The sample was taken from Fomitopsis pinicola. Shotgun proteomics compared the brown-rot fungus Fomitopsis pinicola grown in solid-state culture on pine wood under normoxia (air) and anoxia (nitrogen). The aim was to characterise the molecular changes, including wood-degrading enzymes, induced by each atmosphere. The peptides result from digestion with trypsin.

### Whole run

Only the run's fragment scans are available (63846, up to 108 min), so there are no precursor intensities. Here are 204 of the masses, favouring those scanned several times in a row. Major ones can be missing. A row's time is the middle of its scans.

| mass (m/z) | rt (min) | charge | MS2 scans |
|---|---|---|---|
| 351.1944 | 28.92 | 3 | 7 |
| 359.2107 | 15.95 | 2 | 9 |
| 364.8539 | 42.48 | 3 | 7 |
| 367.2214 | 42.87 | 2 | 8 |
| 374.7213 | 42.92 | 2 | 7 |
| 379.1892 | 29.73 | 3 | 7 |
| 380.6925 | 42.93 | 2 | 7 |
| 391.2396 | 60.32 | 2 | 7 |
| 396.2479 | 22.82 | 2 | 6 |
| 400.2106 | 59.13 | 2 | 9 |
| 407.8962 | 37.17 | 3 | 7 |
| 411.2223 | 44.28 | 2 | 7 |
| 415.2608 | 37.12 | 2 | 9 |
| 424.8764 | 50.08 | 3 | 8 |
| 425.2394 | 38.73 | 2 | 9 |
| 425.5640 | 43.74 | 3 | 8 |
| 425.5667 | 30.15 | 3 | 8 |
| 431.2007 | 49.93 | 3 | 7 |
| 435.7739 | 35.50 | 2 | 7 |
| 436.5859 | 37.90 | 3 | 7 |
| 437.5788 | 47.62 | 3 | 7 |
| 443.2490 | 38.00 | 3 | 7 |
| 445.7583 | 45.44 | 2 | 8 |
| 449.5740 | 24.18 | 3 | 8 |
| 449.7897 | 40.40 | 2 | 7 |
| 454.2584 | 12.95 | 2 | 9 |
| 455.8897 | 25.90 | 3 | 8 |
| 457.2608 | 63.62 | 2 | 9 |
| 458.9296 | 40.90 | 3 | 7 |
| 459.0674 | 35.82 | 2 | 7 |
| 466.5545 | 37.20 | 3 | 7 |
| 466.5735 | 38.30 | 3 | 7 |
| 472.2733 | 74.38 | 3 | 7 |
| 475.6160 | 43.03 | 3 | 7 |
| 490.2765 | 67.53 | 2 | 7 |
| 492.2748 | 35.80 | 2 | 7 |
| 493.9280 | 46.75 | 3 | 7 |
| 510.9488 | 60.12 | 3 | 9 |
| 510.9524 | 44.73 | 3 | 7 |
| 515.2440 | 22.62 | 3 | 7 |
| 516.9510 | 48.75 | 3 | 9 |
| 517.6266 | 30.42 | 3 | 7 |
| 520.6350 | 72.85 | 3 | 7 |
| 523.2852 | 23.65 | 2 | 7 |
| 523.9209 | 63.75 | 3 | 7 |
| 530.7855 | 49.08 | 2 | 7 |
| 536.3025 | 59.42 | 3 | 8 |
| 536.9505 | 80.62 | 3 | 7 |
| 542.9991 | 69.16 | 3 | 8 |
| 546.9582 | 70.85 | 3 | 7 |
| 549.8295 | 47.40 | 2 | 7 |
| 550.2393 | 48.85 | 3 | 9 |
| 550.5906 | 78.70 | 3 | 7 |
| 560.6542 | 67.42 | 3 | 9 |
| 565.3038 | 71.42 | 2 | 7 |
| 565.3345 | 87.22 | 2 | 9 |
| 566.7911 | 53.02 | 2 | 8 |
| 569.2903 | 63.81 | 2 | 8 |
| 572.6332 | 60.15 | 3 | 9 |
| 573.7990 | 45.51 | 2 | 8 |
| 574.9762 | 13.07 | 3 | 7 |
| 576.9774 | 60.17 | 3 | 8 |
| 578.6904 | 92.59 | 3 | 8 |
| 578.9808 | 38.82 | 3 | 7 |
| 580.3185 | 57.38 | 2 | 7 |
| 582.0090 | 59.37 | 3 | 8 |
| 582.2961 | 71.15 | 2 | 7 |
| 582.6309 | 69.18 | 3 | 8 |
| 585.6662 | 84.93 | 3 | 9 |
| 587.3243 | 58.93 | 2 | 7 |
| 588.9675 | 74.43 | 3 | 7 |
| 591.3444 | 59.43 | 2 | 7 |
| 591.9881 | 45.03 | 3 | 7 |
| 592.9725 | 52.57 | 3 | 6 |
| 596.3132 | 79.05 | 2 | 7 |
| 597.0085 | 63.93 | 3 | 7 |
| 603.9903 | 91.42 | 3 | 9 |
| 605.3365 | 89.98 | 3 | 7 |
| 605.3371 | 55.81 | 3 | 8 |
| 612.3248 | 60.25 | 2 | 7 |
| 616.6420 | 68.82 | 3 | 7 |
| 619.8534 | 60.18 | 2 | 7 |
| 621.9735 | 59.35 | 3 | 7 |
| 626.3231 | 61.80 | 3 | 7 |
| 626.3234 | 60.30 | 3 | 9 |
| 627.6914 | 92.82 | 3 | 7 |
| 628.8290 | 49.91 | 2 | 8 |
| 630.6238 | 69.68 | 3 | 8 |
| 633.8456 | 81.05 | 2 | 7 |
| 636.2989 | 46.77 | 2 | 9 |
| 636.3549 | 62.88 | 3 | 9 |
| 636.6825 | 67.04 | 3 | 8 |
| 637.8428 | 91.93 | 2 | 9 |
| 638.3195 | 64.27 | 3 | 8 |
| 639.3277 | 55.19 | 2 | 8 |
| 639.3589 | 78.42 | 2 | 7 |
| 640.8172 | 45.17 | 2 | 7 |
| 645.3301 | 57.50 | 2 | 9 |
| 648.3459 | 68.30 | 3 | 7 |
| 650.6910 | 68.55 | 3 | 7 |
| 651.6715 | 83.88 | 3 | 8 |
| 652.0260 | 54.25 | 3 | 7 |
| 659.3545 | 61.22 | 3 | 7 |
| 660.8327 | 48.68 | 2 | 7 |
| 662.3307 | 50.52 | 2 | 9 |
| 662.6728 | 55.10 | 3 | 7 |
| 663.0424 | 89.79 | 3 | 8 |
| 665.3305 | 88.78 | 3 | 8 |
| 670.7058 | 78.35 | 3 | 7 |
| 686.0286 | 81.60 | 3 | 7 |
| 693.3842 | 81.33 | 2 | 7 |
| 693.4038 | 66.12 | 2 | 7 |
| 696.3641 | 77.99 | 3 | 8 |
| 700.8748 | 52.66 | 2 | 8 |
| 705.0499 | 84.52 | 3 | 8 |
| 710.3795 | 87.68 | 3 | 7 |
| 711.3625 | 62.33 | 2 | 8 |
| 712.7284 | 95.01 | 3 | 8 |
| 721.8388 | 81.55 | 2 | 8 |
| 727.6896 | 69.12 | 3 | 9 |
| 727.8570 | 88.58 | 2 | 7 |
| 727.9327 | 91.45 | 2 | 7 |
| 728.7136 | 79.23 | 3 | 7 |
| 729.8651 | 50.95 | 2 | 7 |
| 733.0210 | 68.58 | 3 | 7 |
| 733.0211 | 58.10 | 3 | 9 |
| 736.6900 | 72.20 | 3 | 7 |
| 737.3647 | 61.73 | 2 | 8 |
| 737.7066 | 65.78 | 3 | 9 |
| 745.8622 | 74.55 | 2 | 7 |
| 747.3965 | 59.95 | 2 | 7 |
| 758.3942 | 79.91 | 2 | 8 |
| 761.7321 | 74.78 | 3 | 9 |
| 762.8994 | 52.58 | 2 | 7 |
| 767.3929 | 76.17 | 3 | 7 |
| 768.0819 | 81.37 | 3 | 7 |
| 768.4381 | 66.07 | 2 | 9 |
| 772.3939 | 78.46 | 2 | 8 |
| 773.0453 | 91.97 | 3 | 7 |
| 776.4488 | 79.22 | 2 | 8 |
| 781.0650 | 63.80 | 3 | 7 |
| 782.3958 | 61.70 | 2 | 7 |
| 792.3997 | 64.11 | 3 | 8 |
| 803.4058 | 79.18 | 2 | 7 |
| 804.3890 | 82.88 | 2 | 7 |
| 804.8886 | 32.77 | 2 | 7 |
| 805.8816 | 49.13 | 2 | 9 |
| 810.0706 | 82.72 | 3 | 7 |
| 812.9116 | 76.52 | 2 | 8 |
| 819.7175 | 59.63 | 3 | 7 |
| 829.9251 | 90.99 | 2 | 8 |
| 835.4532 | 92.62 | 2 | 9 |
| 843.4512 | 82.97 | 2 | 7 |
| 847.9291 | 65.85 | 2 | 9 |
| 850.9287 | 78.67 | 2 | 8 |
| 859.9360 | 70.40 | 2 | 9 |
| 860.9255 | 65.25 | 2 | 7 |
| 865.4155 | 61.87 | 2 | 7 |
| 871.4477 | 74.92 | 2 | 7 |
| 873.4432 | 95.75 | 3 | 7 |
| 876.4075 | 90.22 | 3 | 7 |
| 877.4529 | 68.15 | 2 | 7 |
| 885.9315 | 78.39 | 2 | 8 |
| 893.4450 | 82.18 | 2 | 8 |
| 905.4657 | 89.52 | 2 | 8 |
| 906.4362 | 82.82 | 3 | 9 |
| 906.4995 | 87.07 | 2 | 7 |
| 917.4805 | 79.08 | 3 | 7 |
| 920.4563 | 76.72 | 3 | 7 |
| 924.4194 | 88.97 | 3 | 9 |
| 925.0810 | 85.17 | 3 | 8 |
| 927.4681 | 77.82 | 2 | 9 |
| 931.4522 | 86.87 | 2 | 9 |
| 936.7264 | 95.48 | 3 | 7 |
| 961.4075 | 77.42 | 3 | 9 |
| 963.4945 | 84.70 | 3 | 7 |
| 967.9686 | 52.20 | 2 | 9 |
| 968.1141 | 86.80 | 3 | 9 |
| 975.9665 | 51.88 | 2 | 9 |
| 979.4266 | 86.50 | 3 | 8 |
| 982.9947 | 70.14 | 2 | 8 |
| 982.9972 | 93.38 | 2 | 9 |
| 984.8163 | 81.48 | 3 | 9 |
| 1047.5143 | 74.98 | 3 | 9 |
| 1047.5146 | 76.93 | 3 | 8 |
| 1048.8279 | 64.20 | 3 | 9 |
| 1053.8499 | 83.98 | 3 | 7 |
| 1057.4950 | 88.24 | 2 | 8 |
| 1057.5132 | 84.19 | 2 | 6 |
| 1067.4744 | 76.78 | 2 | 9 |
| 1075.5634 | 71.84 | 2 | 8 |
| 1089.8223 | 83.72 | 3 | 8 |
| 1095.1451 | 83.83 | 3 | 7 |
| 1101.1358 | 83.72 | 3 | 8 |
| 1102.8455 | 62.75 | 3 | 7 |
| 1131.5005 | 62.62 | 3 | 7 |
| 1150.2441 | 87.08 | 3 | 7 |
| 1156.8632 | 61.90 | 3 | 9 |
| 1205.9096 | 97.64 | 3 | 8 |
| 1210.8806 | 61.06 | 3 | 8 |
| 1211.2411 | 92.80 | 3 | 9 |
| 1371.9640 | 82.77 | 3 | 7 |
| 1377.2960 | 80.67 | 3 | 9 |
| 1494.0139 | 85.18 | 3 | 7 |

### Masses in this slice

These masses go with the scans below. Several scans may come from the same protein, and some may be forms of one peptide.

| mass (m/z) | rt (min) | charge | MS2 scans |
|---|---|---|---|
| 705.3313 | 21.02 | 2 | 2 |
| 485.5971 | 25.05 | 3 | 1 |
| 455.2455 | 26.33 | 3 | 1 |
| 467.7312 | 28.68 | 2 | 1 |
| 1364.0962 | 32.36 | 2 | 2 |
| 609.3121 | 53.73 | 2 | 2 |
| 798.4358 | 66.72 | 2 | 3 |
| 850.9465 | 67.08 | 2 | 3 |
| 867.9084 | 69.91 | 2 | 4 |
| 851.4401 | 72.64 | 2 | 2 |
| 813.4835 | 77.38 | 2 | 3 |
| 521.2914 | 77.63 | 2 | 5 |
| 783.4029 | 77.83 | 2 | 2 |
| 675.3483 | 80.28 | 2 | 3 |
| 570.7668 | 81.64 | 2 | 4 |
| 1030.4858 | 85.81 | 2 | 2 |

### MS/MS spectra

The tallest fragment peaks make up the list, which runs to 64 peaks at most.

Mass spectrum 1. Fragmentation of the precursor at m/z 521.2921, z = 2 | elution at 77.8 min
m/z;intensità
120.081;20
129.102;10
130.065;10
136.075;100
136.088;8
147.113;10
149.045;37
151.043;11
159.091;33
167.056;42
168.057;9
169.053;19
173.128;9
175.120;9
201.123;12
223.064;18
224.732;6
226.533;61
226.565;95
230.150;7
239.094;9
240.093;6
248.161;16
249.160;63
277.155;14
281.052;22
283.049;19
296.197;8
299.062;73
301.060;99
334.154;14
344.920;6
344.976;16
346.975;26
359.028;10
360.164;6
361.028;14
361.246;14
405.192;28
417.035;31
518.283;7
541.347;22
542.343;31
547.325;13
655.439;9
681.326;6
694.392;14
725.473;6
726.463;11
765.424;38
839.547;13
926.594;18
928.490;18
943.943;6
Ion assignments:
147.11 y1+
248.16 y2+
361.25 y3+
547.33 y4+
694.39 y5+
765.42 y6+
928.49 y7+
277.16 b2+
129.10 y1-H2O+
230.15 y2-H2O+
249.16 a2+
405.19 int(AFW)
120.08 imm F
136.08 imm Y
159.09 imm W
Top hit: LYAFWITK 99%
From: GDP-mannose 4,6-dehydratase (FOMPIDRAFT_1122381, S8EB76, Fomitopsis schrenkii)

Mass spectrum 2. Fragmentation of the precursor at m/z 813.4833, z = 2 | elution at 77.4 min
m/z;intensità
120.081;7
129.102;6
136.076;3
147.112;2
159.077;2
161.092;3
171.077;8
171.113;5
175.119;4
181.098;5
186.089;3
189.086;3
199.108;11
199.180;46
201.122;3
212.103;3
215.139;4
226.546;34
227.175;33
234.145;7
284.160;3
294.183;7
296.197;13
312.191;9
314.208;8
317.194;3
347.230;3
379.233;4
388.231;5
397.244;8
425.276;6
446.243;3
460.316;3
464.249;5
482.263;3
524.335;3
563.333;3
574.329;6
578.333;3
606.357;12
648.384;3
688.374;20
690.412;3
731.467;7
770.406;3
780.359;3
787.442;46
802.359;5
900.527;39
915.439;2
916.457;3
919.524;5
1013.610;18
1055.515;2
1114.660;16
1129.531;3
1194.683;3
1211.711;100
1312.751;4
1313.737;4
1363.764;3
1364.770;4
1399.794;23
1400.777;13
Ion assignments:
175.12 y1+
317.19 y3+
388.23 y4+
574.33 y6+
688.37 y7+
787.44 y8+
900.53 y9+
1013.61 y10+
1114.66 y11+
1211.71 y12+
606.36 y12++
1312.75 y13+
1399.79 y14+
227.18 b2+
314.21 b3+
1194.68 y12-NH3+
296.20 b3-H2O+
397.24 b4-H2O+
199.18 a2+
161.09 int(ST-CO)
171.08 int(ST-H2O)
171.11 int(VA)
181.10 int(TP-H2O)
189.09 int(ST)
199.11 int(TP)
201.12 int(LS)
215.14 int(TL)
294.18 int(PTL-H2O)
312.19 int(PTL)
425.28 int(PTLI)
Top hit: LLSTPTLIVNSVAAAR 99%
From: Cytochrome P450 (FOMPIDRAFT_1123461, S8E5Q1, Fomitopsis schrenkii)

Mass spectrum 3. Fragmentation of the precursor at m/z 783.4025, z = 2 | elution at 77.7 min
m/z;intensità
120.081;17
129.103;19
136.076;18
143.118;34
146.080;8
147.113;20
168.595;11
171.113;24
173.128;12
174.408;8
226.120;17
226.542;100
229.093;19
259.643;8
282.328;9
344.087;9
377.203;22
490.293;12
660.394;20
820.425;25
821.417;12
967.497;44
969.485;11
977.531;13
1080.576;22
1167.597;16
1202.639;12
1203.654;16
Ion assignments:
147.11 y1+
377.20 y3+
490.29 y4+
660.39 y6+
820.43 y7+
967.50 y8+
1080.58 y9+
171.11 b2+
129.10 y1-H2O+
143.12 a2+
229.09 int(NN)
120.08 imm F
Top hit: AVNNSLFC[+57.0215]GLLTEK 99%
From: tyrosinase (FOMPIDRAFT_33295, S8EQQ2, Fomitopsis schrenkii)

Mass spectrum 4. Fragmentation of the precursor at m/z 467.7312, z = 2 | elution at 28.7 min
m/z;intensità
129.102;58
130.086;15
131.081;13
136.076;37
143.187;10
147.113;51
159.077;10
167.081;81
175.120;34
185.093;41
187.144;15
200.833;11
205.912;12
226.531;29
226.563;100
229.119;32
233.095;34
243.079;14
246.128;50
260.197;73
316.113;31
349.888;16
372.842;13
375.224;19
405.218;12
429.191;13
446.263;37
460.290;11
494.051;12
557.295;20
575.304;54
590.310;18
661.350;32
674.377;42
Ion assignments:
147.11 y1+
260.20 y2+
375.22 y3+
446.26 y4+
575.30 y5+
674.38 y6+
129.10 y1-H2O+
130.09 y1-NH3+
557.30 y5-H2O+
243.08 b2-H2O+
233.10 a2+
316.11 int(EAD)
Top hit: EMVEADLK 98%
From: GDP-mannose 4,6-dehydratase (FOMPIDRAFT_1122381, S8EB76, Fomitopsis schrenkii)

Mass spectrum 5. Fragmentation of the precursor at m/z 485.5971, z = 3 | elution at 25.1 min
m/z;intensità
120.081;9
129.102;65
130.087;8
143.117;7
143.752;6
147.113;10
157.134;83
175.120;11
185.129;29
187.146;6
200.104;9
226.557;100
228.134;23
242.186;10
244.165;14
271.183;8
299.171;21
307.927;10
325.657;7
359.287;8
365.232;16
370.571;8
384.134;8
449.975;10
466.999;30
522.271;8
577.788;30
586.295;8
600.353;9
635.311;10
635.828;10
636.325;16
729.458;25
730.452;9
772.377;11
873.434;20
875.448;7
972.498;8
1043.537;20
Ion assignments:
147.11 y1+
244.17 y2+
635.31 y5+
772.38 y6+
873.43 y7+
972.50 y8+
1043.54 y9+
522.27 y9++
586.30 y10++
635.83 y11++
185.13 b2+
129.10 y1-H2O+
130.09 y1-NH3+
577.79 y10-NH3++
157.13 a2+
299.17 int(VQA)
636.33 y11++ iso1
Top hit: AIVQAVTHYNNPK 99%
From: pyridoxal 5'-phosphate synthase (glutamine hydrolyzing) (DAEQUDRAFT_811695, A0A165Q5B5, Daedalea quercina)

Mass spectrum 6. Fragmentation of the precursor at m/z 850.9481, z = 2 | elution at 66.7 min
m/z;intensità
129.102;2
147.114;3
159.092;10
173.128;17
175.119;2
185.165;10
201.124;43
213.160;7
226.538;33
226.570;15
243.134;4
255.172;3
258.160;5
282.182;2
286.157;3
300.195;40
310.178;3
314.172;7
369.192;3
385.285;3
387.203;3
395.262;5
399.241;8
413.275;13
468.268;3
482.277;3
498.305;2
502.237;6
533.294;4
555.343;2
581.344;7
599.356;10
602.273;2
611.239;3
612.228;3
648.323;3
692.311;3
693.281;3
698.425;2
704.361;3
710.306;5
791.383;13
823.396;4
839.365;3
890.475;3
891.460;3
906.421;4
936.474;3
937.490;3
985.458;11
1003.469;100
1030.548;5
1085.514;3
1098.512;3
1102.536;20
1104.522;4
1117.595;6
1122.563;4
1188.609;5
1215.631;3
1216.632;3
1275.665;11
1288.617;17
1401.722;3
Ion assignments:
147.11 y1+
533.29 y5+
704.36 y7+
791.38 y8+
906.42 y9+
1003.47 y10+
502.24 y10++
1102.54 y11+
1288.62 y12+
1401.72 y13+
201.12 b2+
300.20 b3+
413.28 b4+
599.36 b5+
698.43 b6+
129.10 y1-H2O+
985.46 y10-H2O+
1085.51 y11-NH3+
282.18 b3-H2O+
395.26 b4-H2O+
581.34 b5-H2O+
173.13 a2+
185.17 int(VI-CO)
213.16 int(VI)
258.16 int(WV-CO)
286.16 int(WV)
399.24 int(VIW)
498.31 int(VVIW)
159.09 imm W
Top hit: TVVIWVPDSGNGTVEK 99%
From: tyrosinase (FOMPIDRAFT_33295, S8EQQ2, Fomitopsis schrenkii)

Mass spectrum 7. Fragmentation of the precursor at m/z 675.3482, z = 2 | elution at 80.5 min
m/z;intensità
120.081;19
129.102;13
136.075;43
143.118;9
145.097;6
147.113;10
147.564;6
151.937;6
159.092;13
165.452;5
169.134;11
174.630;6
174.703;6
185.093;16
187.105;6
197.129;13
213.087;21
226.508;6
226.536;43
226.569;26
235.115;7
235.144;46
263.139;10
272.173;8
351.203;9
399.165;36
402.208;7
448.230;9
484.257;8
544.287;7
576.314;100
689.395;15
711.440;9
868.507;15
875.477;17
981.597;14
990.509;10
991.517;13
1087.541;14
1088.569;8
Ion assignments:
147.11 y1+
351.20 y3+
576.31 y6+
689.40 y7+
875.48 y8+
990.51 y9+
1087.54 y10+
544.29 y10++
263.14 b2+
129.10 y1-H2O+
235.14 a2+
169.13 int(VP-CO)
185.09 int(PD-CO)
197.13 int(VP)
213.09 int(PD)
399.17 int(PDW)
120.08 imm F
136.08 imm Y
159.09 imm W
Top hit: YVPDWLPGAGFK 99%
From: Cytochrome P450 (FOMPIDRAFT_1123461, S8E5Q1, Fomitopsis schrenkii)

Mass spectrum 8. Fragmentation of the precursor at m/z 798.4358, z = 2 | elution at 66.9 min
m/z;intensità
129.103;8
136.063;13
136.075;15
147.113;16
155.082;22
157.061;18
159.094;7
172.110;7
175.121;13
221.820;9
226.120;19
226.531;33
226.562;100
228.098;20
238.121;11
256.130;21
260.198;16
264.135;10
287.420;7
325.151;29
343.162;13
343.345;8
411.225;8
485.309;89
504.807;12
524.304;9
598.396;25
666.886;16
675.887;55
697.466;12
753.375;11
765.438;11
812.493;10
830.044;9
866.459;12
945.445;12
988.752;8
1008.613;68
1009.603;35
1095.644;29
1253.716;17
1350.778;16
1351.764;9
Ion assignments:
147.11 y1+
260.20 y2+
485.31 y4+
598.40 y5+
697.47 y6+
812.49 y7+
1008.61 y9+
504.81 y9++
1095.64 y10+
1253.72 y12+
1350.78 y13+
675.89 y13++
343.16 b4+
129.10 y1-H2O+
666.89 y13-H2O++
157.06 b2-H2O+
228.10 b3-H2O+
325.15 b4-H2O+
155.08 int(PG)
226.12 int(PQ)
238.12 int(SAP-H2O)
256.13 int(SAP)
411.23 int(PVDV)
Top hit: SSAPGTSPVDVLPQLK 99%
From: Cytochrome P450 (FOMPIDRAFT_1123461, S8E5Q1, Fomitopsis schrenkii)

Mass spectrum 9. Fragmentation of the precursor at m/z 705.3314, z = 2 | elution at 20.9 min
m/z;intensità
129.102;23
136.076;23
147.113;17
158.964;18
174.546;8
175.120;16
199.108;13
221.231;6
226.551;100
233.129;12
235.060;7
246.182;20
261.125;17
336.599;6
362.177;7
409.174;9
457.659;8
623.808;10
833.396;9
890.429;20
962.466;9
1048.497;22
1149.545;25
Ion assignments:
147.11 y1+
246.18 y2+
833.40 y8+
890.43 y9+
1048.50 y11+
1149.55 y12+
623.81 y13++
261.13 b2+
362.18 b3+
129.10 y1-H2O+
233.13 a2+
199.11 int(PT)
136.08 imm Y
Top hit: YPTSAGANAESDVK 99%
From: tyrosinase (FOMPIDRAFT_33295, S8EQQ2, Fomitopsis schrenkii)

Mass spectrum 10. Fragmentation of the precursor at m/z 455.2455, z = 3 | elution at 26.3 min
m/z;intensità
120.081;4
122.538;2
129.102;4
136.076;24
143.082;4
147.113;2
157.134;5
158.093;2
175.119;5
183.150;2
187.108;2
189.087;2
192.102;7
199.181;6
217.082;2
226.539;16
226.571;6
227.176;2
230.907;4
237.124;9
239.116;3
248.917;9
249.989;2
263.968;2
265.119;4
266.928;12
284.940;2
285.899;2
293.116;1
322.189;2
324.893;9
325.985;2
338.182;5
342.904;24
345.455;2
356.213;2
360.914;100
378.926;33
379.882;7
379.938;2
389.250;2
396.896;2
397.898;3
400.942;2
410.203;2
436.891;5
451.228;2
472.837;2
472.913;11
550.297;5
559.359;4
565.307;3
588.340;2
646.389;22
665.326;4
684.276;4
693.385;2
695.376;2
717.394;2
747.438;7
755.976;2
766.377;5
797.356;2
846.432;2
Ion assignments:
147.11 y1+
717.39 y6+
846.43 y7+
227.18 b2+
129.10 y1-H2O+
199.18 a2+
136.08 imm Y
Top hit: LLAGYEEEGRVK 90%
From: Phosphatase phospho-type (FOMPIDRAFT_1045665, S8FV23, Fomitopsis schrenkii)
Probably mixed in: AATDVEFR, charge 2, m/z 454.73; its peaks: b2+ 143.08, y1+ 175.12, y2+ 322.19, y3+ 451.23, y4+ 550.30, y5+ 665.33, y6+ 766.38

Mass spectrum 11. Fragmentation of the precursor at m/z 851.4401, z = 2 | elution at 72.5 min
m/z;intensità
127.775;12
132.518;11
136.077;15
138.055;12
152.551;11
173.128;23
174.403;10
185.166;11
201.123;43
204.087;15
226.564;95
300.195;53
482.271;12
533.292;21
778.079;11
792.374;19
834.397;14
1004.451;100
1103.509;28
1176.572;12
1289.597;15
Relative to scan 6, this peptide measures about 0.98 Da heavier. Shared peaks include scan 6's b2+, b3+ and y5+. Moved by the same mass: that scan's y8+ to 792.37, y10+ to 1004.45, y11+ to 1103.51, y12+ to 1289.60.
Ion assignments:
533.29 y5+
792.37 y8+
1004.45 y10+
1103.51 y11+
1289.60 y12+
201.12 b2+
300.20 b3+
173.13 a2+
Top hit: TVVIWVPDSGN[+0.9840]GTVEK 85%
From: tyrosinase (FOMPIDRAFT_33295, S8EQQ2, Fomitopsis schrenkii)

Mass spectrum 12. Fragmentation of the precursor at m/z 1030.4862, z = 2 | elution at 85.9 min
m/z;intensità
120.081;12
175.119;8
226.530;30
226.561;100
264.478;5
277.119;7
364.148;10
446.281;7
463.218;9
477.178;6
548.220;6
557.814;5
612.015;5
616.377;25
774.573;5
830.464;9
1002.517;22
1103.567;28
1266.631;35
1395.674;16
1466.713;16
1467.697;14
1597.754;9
Ion assignments:
175.12 y1+
616.38 y6+
830.46 y8+
1002.52 y10+
1103.57 y11+
1266.63 y12+
1395.67 y13+
1466.71 y14+
1597.75 y15+
463.22 b4+
277.12 int(FE)
364.15 int(SFE)
120.08 imm F
Top hit: VSFEMAEYTGDVDGLGTLR 99%
From: GDP-mannose 4,6-dehydratase (FOMPIDRAFT_1122381, S8EB76, Fomitopsis schrenkii)

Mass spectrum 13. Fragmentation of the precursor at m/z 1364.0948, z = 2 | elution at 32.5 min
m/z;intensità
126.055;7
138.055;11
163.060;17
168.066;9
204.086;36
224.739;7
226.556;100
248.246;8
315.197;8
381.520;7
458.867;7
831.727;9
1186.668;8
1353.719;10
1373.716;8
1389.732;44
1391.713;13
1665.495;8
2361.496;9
Ion assignments: no ion series assigned
Top hit: not identified

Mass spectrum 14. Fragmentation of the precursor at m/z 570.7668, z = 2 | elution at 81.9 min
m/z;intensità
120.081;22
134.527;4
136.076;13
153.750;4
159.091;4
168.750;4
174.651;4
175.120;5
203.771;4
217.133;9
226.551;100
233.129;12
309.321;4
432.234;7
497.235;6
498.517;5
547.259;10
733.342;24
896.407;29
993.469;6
Ion assignments:
175.12 y1+
432.23 y3+
547.26 y4+
733.34 y5+
896.41 y6+
993.47 y7+
497.24 y7++
217.13 a2+
120.08 imm F
136.08 imm Y
159.09 imm W
Top hit: FPYWDWAR 99%
From: tyrosinase (FOMPIDRAFT_33295, S8EQQ2, Fomitopsis schrenkii)

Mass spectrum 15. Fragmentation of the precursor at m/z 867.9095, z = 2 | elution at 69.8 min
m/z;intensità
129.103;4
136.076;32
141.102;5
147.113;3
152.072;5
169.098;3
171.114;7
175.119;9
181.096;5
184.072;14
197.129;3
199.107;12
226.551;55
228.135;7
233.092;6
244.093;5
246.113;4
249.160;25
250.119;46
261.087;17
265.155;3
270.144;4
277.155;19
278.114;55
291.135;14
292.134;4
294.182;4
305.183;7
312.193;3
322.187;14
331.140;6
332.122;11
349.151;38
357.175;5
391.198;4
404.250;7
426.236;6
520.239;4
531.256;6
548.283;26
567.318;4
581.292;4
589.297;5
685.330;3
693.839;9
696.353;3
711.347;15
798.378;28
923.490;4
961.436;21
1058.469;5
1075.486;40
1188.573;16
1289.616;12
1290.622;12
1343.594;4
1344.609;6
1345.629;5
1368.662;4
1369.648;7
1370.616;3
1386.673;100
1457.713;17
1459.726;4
Ion assignments:
175.12 y1+
322.19 y2+
548.28 y4+
711.35 y5+
798.38 y6+
961.44 y7+
1075.49 y8+
1188.57 y9+
1289.62 y10+
1386.67 y11+
693.84 y11++
1457.71 y12+
278.11 b2+
349.15 b3+
531.26 y4-NH3+
1368.66 y11-H2O+
1369.65 y11-NH3+
685.33 y11-NH3++
261.09 b2-NH3+
331.14 b3-H2O+
332.12 b3-NH3+
250.12 a2+
141.10 int(AP-CO)
169.10 int(AP)
171.11 int(PT-CO)
181.10 int(PT-H2O)
199.11 int(PT)
228.14 int(LN)
270.14 int(APT)
294.18 int(PTL-H2O)
312.19 int(PTL)
391.20 int(LNY)
426.24 int(PTLN)
589.30 int(PTLNY)
136.08 imm Y
1290.62 y10+ iso1
Top hit: NYAPTLNYSYPEFR 99%
From: tyrosinase (FOMPIDRAFT_33295, S8EQQ2, Fomitopsis schrenkii)

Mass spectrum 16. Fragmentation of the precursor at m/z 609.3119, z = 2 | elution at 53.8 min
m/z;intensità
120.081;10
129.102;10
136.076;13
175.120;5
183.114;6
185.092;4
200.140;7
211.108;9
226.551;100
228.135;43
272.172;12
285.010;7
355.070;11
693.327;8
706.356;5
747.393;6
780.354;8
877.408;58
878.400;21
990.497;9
Ion assignments:
175.12 y1+
693.33 y5+
780.35 y6+
877.41 y7+
990.50 y8+
228.14 b2+
211.11 b2-NH3+
200.14 a2+
185.09 int(PS)
136.08 imm Y
Top hit: LNLPSPEEYR 99%
From: GDP-mannose 4,6-dehydratase (FOMPIDRAFT_1122381, S8EB76, Fomitopsis schrenkii)

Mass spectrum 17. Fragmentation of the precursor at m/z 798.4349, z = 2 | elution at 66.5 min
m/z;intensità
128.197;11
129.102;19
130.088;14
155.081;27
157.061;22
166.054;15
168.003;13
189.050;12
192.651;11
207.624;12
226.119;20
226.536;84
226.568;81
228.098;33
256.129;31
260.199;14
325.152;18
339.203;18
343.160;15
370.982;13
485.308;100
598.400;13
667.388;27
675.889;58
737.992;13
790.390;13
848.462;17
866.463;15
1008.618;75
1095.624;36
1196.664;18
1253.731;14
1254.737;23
The same precursor as scan 8 and at about the same time. Shared peaks include that scan's b4+, y2+, y4+, y5+, y9+, y10+, y12+ and y13++.
Ion assignments:
260.20 y2+
485.31 y4+
598.40 y5+
1008.62 y9+
1095.62 y10+
1253.73 y12+
675.89 y13++
343.16 b4+
129.10 y1-H2O+
130.09 y1-NH3+
667.39 y13-NH3++
157.06 b2-H2O+
228.10 b3-H2O+
325.15 b4-H2O+
155.08 int(PG)
226.12 int(PQ)
256.13 int(SAP)
339.20 int(LPQ)
Top hit: SSAPGTSPVDVLPQLK 90%
From: Cytochrome P450 (FOMPIDRAFT_1123461, S8E5Q1, Fomitopsis schrenkii)

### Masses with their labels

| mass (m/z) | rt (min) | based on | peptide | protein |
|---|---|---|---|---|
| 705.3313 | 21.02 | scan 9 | YPTSAGANAESDVK | tyrosinase (S8EQQ2) |
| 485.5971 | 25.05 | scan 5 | AIVQAVTHYNNPK | pyridoxal 5'-phosphate synthase (glutamine hydrolyzing) (A0A165Q5B5) |
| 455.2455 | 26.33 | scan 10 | LLAGYEEEGRVK | Phosphatase phospho-type (S8FV23) |
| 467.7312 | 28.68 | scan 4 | EMVEADLK | GDP-mannose 4,6-dehydratase (S8EB76) |
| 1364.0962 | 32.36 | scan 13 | no label | - |
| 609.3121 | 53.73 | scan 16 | LNLPSPEEYR | GDP-mannose 4,6-dehydratase (S8EB76) |
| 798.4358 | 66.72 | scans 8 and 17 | SSAPGTSPVDVLPQLK | Cytochrome P450 (S8E5Q1) |
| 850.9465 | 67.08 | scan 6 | TVVIWVPDSGNGTVEK | tyrosinase (S8EQQ2) |
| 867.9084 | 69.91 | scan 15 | NYAPTLNYSYPEFR | tyrosinase (S8EQQ2) |
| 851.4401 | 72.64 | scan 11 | TVVIWVPDSGN[+0.9840]GTVEK | tyrosinase (S8EQQ2) |
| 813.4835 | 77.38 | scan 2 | LLSTPTLIVNSVAAAR | Cytochrome P450 (S8E5Q1) |
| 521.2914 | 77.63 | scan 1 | LYAFWITK | GDP-mannose 4,6-dehydratase (S8EB76) |
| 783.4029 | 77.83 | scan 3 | AVNNSLFC[+57.0215]GLLTEK | tyrosinase (S8EQQ2) |
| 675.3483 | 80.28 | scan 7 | YVPDWLPGAGFK | Cytochrome P450 (S8E5Q1) |
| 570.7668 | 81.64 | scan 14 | FPYWDWAR | tyrosinase (S8EQQ2) |
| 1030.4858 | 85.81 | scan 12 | VSFEMAEYTGDVDGLGTLR | GDP-mannose 4,6-dehydratase (S8EB76) |

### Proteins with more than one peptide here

- Scans 1, 4, 12 and 16: 4 peptides of GDP-mannose 4,6-dehydratase (FOMPIDRAFT_1122381, S8EB76, Fomitopsis schrenkii). These scans cover residues 20-29, 123-141, 191-198 and 364-371 of its 381 residues.
- Scans 2, 7, 8 and 17: 3 peptides of Cytochrome P450 (FOMPIDRAFT_1123461, S8E5Q1, Fomitopsis schrenkii). These scans cover residues 81-96 and 218-245 of its 319 residues.
- Scans 3, 6, 9, 11, 14 and 15: 5 peptides of tyrosinase (FOMPIDRAFT_33295, S8EQQ2, Fomitopsis schrenkii). These scans cover residues 135-142, 158-187, 206-219 and 368-381 of its 475 residues.